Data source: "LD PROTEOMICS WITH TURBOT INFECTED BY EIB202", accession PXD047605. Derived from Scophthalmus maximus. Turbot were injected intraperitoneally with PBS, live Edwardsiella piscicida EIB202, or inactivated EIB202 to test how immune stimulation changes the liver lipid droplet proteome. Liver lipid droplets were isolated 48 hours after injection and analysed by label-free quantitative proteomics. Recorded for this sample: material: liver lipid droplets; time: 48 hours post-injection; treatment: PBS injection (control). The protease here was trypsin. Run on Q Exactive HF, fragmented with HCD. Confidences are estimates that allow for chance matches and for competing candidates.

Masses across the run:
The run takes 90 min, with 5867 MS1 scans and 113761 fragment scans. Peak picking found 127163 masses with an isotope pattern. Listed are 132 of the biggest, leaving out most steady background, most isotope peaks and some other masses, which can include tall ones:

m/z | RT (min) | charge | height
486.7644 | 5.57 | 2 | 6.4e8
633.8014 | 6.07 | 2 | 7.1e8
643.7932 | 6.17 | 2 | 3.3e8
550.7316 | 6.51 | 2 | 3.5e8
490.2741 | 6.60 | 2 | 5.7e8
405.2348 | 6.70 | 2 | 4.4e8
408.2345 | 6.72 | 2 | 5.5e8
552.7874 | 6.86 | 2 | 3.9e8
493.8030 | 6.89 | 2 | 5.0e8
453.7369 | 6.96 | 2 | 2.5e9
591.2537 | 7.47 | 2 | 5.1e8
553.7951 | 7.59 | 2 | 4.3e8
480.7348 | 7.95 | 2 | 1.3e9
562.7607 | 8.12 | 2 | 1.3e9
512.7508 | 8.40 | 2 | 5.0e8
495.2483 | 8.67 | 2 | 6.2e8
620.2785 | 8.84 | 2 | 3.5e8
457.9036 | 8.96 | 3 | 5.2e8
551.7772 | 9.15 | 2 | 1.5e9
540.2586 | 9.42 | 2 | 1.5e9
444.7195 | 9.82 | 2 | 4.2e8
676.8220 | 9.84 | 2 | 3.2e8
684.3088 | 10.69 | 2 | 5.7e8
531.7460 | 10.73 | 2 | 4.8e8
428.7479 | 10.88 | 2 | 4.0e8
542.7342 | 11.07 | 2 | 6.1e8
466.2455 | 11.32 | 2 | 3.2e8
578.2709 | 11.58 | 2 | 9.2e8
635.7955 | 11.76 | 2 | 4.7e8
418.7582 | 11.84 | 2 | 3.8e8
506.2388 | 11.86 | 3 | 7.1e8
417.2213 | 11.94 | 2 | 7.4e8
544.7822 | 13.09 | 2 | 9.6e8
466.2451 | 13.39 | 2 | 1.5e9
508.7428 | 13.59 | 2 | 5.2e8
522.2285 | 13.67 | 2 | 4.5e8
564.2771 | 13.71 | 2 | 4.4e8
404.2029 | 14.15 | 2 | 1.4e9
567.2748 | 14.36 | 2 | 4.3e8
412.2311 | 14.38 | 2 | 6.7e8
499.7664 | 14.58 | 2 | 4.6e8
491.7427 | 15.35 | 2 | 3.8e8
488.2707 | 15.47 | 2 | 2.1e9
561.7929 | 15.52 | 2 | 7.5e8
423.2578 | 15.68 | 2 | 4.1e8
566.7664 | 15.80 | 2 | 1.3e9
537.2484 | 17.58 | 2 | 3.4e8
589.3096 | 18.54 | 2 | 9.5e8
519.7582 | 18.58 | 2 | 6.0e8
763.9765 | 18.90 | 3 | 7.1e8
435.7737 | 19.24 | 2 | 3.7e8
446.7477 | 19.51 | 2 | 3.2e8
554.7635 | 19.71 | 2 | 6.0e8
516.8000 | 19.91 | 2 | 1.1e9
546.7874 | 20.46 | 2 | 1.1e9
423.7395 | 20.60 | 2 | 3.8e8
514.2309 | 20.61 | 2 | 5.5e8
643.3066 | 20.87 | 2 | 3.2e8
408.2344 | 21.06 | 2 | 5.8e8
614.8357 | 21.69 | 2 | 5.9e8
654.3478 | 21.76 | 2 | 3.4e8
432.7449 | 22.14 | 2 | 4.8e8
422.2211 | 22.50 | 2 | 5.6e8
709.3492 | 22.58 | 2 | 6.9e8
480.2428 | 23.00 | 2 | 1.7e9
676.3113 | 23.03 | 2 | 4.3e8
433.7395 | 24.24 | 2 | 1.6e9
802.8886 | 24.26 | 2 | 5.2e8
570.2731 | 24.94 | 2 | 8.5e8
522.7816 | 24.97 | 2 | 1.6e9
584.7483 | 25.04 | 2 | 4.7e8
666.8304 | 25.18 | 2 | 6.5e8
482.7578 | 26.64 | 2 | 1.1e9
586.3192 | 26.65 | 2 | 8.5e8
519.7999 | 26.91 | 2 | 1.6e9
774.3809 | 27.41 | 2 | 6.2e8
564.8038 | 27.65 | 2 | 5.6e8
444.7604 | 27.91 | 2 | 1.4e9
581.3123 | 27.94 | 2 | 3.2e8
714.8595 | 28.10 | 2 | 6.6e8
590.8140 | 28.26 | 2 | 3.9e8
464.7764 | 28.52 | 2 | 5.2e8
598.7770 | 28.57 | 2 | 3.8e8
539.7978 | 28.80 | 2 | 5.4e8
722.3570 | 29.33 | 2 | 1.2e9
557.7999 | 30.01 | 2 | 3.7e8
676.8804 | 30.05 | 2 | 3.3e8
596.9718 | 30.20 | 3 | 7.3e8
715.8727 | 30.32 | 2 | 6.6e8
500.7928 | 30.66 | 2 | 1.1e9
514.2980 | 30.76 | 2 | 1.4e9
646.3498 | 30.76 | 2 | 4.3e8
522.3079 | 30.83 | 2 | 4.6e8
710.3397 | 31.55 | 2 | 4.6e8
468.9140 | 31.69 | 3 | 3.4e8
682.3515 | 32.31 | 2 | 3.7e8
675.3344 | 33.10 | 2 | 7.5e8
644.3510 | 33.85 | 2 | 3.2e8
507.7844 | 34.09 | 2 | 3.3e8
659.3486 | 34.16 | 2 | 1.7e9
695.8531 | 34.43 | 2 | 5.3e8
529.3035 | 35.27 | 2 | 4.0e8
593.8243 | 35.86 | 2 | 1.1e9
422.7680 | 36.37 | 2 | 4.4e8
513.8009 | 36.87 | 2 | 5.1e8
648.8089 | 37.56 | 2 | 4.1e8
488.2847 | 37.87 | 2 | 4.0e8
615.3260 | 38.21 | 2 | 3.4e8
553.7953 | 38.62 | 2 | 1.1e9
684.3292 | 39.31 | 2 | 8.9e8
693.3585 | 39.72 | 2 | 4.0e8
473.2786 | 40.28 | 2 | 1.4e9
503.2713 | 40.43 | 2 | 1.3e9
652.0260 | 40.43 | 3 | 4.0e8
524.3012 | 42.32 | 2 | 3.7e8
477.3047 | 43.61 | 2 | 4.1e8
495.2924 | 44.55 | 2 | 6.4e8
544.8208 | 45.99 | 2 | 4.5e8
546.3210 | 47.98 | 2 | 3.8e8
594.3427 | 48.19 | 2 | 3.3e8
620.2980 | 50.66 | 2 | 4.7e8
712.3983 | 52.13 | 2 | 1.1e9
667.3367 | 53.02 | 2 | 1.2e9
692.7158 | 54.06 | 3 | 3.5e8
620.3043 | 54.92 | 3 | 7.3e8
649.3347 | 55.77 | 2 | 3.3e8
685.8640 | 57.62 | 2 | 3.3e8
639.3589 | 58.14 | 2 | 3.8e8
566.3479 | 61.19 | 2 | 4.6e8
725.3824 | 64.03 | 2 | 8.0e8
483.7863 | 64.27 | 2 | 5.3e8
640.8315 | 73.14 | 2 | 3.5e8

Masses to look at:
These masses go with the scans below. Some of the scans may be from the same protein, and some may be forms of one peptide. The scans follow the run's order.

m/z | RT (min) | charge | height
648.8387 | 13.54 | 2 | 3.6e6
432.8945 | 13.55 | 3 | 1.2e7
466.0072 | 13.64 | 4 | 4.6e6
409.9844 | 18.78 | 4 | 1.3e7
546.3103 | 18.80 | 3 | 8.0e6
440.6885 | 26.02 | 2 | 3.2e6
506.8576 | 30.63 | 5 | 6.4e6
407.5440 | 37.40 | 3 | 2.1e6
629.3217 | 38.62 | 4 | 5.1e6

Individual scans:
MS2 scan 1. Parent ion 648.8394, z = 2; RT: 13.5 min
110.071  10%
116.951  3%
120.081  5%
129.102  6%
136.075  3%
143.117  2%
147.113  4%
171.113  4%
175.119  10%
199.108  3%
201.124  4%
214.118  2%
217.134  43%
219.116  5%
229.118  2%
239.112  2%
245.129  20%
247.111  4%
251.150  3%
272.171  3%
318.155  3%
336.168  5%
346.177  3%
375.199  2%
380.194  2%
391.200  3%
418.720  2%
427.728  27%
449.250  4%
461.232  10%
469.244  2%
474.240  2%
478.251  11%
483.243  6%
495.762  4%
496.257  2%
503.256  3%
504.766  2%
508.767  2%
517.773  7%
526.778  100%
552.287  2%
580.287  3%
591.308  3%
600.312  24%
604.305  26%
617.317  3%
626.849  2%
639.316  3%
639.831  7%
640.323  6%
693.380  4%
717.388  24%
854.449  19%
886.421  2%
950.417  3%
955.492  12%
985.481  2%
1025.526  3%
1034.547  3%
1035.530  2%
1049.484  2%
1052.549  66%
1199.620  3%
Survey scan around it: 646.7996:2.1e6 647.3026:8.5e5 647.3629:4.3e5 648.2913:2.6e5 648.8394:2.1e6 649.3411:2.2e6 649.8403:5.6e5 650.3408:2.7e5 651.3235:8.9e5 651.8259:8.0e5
Top candidate: PFPTHITQAER
Confidence in the match: 99%
Labelled peaks: {"110.071": "H immonium", "120.081": "F immonium", "171.113": "internal-PT-CO", "175.119": "y1+", "199.108": "internal-PT", "217.134": "a2+", "239.112": "internal-TH", "245.129": "b2+", "251.150": "internal-HI", "318.155": "internal-PTH-H2O", "336.168": "internal-PTH", "346.177": "internal-FPT", "375.199": "y3+", "418.720": "y7-H2O++", "427.728": "y7++", "449.250": "internal-PTHI", "469.244": "y8-H2O++", "478.251": "y8++", "503.256": "y4+", "517.773": "y9-H2O++", "526.778": "y9++", "580.287": "b5+", "591.308": "y10-H2O++", "600.312": "y10++", "604.305": "y5+", "639.831": "p-H2O++", "640.323": "p-NH3++", "717.388": "y6+", "854.449": "y7+", "955.492": "y8+", "1034.547": "y9-H2O+", "1035.530": "y9-NH3+", "1052.549": "y9+", "1199.620": "y10+"}

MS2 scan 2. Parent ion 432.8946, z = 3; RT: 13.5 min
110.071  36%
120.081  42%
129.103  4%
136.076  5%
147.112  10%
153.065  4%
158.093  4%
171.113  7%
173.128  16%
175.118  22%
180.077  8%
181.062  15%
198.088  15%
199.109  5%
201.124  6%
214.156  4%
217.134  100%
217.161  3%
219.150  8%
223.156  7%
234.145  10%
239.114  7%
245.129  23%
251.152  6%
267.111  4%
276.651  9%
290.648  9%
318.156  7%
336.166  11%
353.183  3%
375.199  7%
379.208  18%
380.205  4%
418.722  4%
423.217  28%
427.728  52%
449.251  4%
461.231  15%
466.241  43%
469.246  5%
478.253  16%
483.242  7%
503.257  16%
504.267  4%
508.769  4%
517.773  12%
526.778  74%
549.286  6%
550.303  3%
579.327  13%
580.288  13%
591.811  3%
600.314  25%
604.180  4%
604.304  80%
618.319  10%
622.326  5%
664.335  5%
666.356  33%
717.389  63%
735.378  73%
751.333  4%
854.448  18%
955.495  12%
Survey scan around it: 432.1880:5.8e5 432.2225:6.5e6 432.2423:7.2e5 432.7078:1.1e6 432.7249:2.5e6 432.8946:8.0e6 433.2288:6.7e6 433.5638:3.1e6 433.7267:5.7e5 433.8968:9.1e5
The same neutral mass as scan 1, in a different charge state and at about the same time. Shared peaks include scan 1's y5+, y6+, y7+, y7++, y8+, y8++, y9++ and y10++.
Top candidate: PFPTHITQAER
Confidence in the match: 99%
Labelled peaks: {"110.071": "H immonium", "120.081": "F immonium", "158.093": "y1-NH3+", "171.113": "internal-PT-CO", "175.118": "y1+", "199.109": "internal-PT", "217.134": "a2+", "223.156": "internal-HI-CO", "239.114": "internal-TH", "245.129": "b2+", "251.152": "internal-HI", "290.648": "b5++", "318.156": "internal-PTH-H2O", "336.166": "internal-PTH", "375.199": "y3+", "418.722": "y7-H2O++", "427.728": "y7++", "449.251": "internal-PTHI", "469.246": "y8-H2O++", "478.253": "y8++", "503.257": "y4+", "517.773": "y9-H2O++", "526.778": "y9++", "580.288": "b5+", "600.314": "y10++", "604.304": "y5+", "717.389": "y6+", "854.448": "y7+", "955.495": "y8+"}

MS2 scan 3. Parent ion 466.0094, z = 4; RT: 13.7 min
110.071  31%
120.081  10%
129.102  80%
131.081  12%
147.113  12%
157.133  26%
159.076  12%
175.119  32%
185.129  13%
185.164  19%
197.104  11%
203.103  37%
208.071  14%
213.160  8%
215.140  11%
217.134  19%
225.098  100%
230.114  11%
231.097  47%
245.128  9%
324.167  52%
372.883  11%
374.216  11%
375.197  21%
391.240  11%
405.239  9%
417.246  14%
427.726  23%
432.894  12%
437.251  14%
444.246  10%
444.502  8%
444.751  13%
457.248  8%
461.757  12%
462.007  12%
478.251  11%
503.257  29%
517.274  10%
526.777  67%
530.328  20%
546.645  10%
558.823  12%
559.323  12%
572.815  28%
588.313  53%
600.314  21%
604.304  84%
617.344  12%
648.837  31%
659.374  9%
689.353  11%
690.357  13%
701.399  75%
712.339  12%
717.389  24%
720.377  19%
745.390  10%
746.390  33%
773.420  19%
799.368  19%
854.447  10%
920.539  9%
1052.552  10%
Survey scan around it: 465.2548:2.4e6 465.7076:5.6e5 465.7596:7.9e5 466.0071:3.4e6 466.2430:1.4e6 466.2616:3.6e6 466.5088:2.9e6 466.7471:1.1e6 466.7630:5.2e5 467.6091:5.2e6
Compared with scan 1, this peptide measures about 564.34 Da heavier. Shared peaks include that scan's y5+, y6+, y7+, y7++, y8++, y9+, y9++ and y10++.
Top candidate: SHVLKPFPTHITQAER
Confidence in the match: 99%
Labelled peaks: {"110.071": "H immonium", "120.081": "F immonium", "175.119": "y1+", "185.164": "internal-VL-CO", "197.104": "a2+", "213.160": "internal-VL", "215.140": "internal-IT", "217.134": "internal-PF-CO", "225.098": "b2+", "230.114": "internal-TQ", "245.128": "internal-PF", "324.167": "b3+", "375.197": "y3+", "405.239": "b7++", "427.726": "y7++", "432.894": "y11+++", "437.251": "b4+", "444.246": "y15++++", "478.251": "y8++", "503.257": "y4+", "526.777": "y9++", "572.815": "b10++", "600.314": "y10++", "604.304": "y5+", "648.837": "y11++", "717.389": "y6+", "854.447": "y7+", "1052.552": "y9+"}

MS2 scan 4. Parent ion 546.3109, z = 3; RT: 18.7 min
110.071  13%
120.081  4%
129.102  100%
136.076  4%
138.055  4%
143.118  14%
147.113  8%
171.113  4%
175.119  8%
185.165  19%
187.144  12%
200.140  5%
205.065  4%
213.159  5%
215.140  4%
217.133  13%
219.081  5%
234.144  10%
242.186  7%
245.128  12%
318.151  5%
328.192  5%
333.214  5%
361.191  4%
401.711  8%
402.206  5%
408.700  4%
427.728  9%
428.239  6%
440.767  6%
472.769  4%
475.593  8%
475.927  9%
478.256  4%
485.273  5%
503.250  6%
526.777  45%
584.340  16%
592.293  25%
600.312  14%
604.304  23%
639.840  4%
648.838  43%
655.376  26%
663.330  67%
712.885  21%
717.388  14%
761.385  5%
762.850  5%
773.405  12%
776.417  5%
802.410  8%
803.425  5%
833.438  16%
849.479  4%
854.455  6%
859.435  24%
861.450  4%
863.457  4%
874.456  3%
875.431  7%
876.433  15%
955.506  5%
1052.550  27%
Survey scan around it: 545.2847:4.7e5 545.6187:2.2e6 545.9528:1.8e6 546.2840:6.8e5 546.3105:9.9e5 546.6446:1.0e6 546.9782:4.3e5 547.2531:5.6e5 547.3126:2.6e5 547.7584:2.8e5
Compared with scan 3, this peptide measures about 224.10 Da lighter. The peaks in common include that scan's y6+, y7+, y7++, y8++, y9+, y9++, y10++ and y11++. Shifted by that mass: that scan's b4+ to 213.159 (b2+ here).
Top candidate: VLKPFPTHITQAER
Confidence in the match: 99%
Labelled peaks: {"110.071": "H immonium", "120.081": "F immonium", "175.119": "y1+", "185.165": "a2+", "213.159": "b2+", "427.728": "y7++", "475.593": "y12+++", "475.927": "y12+++ 13C", "478.256": "y8++", "526.777": "y9++", "600.312": "y10++", "604.304": "y5+", "648.838": "y11++", "712.885": "y12++", "717.388": "y6+", "854.455": "y7+", "1052.550": "y9+"}

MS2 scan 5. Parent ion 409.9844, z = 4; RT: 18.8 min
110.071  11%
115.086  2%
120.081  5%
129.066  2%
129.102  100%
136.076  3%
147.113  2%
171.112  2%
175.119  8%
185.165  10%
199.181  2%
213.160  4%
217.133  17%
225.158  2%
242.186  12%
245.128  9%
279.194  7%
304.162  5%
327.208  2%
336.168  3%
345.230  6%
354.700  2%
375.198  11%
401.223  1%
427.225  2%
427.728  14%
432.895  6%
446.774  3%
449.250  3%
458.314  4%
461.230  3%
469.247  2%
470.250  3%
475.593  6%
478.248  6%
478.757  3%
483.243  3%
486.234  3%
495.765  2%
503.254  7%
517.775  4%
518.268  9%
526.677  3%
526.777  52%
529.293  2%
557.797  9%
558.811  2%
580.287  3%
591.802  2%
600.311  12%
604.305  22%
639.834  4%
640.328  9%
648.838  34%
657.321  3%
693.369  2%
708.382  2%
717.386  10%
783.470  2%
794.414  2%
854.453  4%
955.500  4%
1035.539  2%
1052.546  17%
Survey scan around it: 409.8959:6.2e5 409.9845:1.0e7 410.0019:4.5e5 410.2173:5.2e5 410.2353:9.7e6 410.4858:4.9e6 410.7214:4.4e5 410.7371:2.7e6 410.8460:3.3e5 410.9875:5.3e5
The same neutral mass as scan 4, at another charge and at about the same time. The peaks in common include scan 4's y7+, y7++, y8++, y9+, y9++, y10++, y11++ and y12+++.
Top candidate: VLKPFPTHITQAER
Confidence in the match: 99%
Labelled peaks: {"110.071": "H immonium", "120.081": "F immonium", "175.119": "y1+", "185.165": "a2+", "213.160": "b2+", "217.133": "internal-PF-CO", "242.186": "internal-LK", "245.128": "internal-PF", "304.162": "y2+", "336.168": "internal-PTH", "375.198": "y3+", "427.728": "y7++", "432.895": "y11+++", "449.250": "internal-PTHI", "469.247": "y8-H2O++", "475.593": "y12+++", "478.248": "y8++", "486.234": "y4-NH3+", "503.254": "y4+", "517.775": "y9-H2O++", "518.268": "y9-NH3++", "526.777": "y9++", "580.287": "internal-PFPTH", "591.802": "y10-NH3++", "600.311": "y10++", "604.305": "y5+", "639.834": "y11-H2O++", "640.328": "y11-NH3++", "648.838": "y11++", "693.369": "internal-PFPTHI", "717.386": "y6+", "783.470": "b7+", "854.453": "y7+", "955.500": "y8+", "1052.546": "y9+"}

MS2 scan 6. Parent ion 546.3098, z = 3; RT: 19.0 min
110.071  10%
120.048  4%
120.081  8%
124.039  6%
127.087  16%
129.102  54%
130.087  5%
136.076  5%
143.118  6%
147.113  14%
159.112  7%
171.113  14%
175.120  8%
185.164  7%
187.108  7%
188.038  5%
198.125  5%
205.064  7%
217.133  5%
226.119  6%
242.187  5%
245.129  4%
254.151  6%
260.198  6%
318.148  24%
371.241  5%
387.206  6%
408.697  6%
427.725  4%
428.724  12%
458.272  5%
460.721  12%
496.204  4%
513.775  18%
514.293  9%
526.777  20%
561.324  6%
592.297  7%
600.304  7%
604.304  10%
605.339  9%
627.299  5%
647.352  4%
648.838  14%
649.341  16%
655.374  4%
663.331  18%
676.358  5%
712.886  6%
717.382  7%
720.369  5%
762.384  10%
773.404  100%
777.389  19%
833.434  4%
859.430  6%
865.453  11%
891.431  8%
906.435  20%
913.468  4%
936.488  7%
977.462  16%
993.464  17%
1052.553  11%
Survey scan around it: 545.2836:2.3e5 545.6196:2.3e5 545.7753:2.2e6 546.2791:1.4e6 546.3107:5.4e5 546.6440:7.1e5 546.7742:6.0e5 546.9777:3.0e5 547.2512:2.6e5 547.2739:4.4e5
Same neutral mass as scan 5, at another charge and at about the same time. Shared peaks include scan 5's y1+, y5+, y6+, y7++, y9+, y9++, y10++ and y11++.
Top candidate: VLKPFPTHITQAER
Confidence in the match: 99%
Labelled peaks: {"110.071": "H immonium", "120.081": "F immonium", "175.120": "y1+", "185.164": "a2+", "427.725": "y7++", "526.777": "y9++", "600.304": "y10++", "604.304": "y5+", "648.838": "y11++", "649.341": "y11++ 13C", "712.886": "y12++", "717.382": "y6+", "1052.553": "y9+"}

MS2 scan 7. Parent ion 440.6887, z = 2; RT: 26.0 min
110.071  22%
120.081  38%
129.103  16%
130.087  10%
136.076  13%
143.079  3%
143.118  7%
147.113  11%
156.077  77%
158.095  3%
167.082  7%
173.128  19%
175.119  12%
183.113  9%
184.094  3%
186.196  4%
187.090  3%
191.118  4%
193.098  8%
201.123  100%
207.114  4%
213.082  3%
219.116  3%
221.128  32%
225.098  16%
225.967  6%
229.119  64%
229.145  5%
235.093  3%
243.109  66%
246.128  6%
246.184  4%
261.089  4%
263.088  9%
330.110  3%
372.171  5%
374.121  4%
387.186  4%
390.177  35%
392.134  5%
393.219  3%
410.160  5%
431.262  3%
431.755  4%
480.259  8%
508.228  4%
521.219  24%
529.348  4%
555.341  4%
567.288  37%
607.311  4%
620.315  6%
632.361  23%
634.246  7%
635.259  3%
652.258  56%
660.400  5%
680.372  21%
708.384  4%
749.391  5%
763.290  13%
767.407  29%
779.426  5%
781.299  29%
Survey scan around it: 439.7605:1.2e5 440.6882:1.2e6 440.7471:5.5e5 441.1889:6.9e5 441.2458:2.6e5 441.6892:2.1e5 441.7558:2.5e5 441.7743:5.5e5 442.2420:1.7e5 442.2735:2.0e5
Top candidate: VEMMFSH
Confidence in the match: 99%
Labelled peaks: {"110.071": "H immonium", "120.081": "F immonium", "156.077": "y1+", "201.123": "a2+", "225.098": "y2-H2O+", "229.119": "b2+", "235.093": "internal-MM-CO", "243.109": "y2+", "261.089": "internal-EM", "263.088": "internal-MM", "372.171": "y3-H2O+", "390.177": "y3+", "410.160": "internal-MMF", "521.219": "y4+", "634.246": "y5-H2O+", "652.258": "y5+", "763.290": "y6-H2O+", "781.299": "y6+"}

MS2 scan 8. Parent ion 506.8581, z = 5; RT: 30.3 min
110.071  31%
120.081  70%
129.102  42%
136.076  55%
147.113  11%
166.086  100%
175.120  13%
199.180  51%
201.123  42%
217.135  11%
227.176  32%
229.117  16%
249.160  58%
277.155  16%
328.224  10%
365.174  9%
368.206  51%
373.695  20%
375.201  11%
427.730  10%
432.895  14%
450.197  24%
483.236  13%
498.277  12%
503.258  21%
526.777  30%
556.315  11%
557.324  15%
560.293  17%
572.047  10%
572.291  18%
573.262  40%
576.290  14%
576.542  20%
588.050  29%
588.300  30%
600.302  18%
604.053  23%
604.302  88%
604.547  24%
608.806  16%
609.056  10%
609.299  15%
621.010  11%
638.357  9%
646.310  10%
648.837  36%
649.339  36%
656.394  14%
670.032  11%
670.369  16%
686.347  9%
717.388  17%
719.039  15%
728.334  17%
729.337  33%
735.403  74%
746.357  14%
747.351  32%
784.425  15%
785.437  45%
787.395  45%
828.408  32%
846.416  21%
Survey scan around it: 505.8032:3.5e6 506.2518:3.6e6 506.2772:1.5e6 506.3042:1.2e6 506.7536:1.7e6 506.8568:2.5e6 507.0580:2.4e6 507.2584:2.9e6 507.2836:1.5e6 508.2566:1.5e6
Against scan 3, this peptide measures about 669.25 Da heavier. Shared peaks include scan 3's y4+, y5+, y6+, y7++, y9++, y10++, y11++ and y11+++.
Top candidate: VEM[+15.9949]M[+15.9949]FSHVLKPFPTHITQAER
Confidence in the match: 99%
Labelled peaks: {"110.071": "H immonium", "120.081": "F immonium", "175.120": "y1+", "201.123": "a2+", "229.117": "b2+", "375.201": "y3+", "427.730": "y7++", "432.895": "y11+++", "483.236": "internal-FPTH", "503.258": "y4+", "526.777": "y9++", "600.302": "y10++", "604.302": "y5+", "608.806": "b10-H2O++", "609.299": "b10-NH3++", "621.010": "y16+++", "648.837": "y11++", "649.339": "y11++ 13C", "670.032": "y17+++", "670.369": "y17+++ 13C", "717.388": "y6+", "719.039": "y18+++"}

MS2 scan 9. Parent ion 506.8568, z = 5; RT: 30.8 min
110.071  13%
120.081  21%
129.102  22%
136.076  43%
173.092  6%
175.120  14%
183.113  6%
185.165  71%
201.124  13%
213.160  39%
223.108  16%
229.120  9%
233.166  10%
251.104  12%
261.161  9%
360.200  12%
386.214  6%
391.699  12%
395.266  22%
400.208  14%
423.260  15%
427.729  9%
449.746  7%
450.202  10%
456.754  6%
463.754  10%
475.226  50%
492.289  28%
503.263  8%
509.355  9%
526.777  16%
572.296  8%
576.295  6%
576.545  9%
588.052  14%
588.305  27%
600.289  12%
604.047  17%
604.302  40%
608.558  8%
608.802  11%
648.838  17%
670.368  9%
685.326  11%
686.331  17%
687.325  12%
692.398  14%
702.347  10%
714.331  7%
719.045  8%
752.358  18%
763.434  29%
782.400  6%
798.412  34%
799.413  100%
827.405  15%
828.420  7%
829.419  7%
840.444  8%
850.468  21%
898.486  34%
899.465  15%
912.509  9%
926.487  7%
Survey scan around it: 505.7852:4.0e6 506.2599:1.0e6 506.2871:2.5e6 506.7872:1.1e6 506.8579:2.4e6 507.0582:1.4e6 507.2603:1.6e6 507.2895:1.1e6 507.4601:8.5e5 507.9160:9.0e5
The same precursor as scan 8 and at about the same time. The peaks in common include scan 8's b2+, y1+, y4+, y5+, y7++, y9++, y11++ and y18+++.
Top candidate: VEM[+15.9949]M[+15.9949]FSHVLKPFPTHITQAER
Confidence in the match: 90%
Labelled peaks: {"110.071": "H immonium", "120.081": "F immonium", "175.120": "y1+", "201.124": "a2+", "229.120": "b2+", "427.729": "y7++", "503.263": "y4+", "526.777": "y9++", "604.302": "y5+", "608.802": "b10-H2O++", "648.838": "y11++", "719.045": "y18+++"}

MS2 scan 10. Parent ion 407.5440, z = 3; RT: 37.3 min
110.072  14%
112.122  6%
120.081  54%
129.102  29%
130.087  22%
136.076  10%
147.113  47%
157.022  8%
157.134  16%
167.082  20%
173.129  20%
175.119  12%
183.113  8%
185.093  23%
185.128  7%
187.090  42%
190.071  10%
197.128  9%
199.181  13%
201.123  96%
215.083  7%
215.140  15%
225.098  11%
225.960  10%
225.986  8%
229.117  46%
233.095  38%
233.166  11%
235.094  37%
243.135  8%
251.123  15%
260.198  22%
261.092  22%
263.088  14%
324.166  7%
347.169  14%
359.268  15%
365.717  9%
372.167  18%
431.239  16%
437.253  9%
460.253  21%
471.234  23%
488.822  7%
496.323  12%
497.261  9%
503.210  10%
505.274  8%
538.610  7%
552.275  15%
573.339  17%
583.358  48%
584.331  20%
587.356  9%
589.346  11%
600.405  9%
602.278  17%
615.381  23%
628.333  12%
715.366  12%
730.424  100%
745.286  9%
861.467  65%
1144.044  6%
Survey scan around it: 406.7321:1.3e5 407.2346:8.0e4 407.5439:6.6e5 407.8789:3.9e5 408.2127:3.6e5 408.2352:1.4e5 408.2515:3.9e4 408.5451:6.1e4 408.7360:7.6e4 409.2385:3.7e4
Relative to scan 7, the neutral mass is about 340.25 Da heavier. Recurring here: scan 7's b2+. Moved by the same mass: that scan's y1+ to 496.323 (y4+ here), y2+ to 583.358 (y5+ here), y3+ to 730.424 (y6+ here), y4+ to 861.467 (y7+ here).
Top candidate: VEMMFSHVLK
Confidence in the match: 99%
Labelled peaks: {"110.072": "H immonium", "120.081": "F immonium", "129.102": "y1-H2O+", "130.087": "y1-NH3+", "147.113": "y1+", "201.123": "a2+", "225.098": "internal-SH", "229.117": "b2+", "233.095": "internal-EM-CO", "235.094": "internal-MM-CO", "260.198": "y2+", "261.092": "internal-EM", "263.088": "internal-MM", "324.166": "internal-SHV", "359.268": "y3+", "365.717": "y6++", "372.167": "internal-FSH", "431.239": "y7++", "437.253": "internal-SHVL", "471.234": "internal-FSHV", "496.323": "y4+", "503.210": "internal-MFSH", "552.275": "y9-H2O++", "583.358": "y5+", "730.424": "y6+", "861.467": "y7+"}

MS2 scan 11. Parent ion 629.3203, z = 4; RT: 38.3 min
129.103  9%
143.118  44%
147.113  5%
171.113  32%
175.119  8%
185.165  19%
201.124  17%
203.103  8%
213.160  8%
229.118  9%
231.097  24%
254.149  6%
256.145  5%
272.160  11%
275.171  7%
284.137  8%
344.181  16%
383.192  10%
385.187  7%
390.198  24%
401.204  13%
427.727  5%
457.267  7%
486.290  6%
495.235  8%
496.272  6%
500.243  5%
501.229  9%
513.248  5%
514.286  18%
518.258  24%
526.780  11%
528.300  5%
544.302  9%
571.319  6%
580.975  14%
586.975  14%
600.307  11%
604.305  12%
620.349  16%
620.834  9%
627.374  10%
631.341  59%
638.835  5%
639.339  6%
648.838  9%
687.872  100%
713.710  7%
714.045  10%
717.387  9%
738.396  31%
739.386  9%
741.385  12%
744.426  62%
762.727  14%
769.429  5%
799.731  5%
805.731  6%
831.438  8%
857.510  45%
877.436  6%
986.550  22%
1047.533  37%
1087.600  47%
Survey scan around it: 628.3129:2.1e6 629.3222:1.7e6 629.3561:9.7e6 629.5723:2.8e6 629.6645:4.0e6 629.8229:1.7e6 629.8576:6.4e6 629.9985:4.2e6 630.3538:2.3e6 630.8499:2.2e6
Top candidate: VEMM[+15.9949]FSHVLKPFPTHITQAER
Confidence in the match: 45%
Other possibilities: VEM[+15.9949]MFSHVLKPFPTHITQAER (45%)
Same sequence; the site is what is uncertain.
Labelled peaks, assuming the first: {"175.119": "y1+", "201.124": "a2+", "229.118": "b2+", "427.727": "y7++", "518.258": "y9-NH3++", "526.780": "y9++", "600.307": "y10++", "604.305": "y5+", "648.838": "y11++", "717.387": "y6+", "762.727": "y19+++", "769.429": "y13++", "805.731": "y20+++"}

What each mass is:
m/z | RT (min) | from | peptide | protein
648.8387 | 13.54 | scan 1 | PFPTHITQAER | rpn1
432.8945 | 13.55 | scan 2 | PFPTHITQAER | rpn1
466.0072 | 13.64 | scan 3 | SHVLKPFPTHITQAER | rpn1
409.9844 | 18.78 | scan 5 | VLKPFPTHITQAER | rpn1
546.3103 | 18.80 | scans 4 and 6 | VLKPFPTHITQAER | rpn1
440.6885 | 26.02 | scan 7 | VEMMFSH | rpn1
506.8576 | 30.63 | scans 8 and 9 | VEM[+15.9949]M[+15.9949]FSHVLKPFPTHITQAER | rpn1
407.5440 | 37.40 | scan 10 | VEMMFSHVLK | rpn1
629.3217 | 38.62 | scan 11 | VEMM[+15.9949]FSHVLKPFPTHITQAER (site uncertain) | rpn1

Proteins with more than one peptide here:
- Scans 1, 2, 3, 4, 5, 6, 7, 8, 9, 10 and 11: 6 peptides of Dolichyl-diphosphooligosaccharide--protein glycosyltransferase subunit 1 (rpn1, A0A8D3D635). These scans cover residues 131-151 of its 607 residues.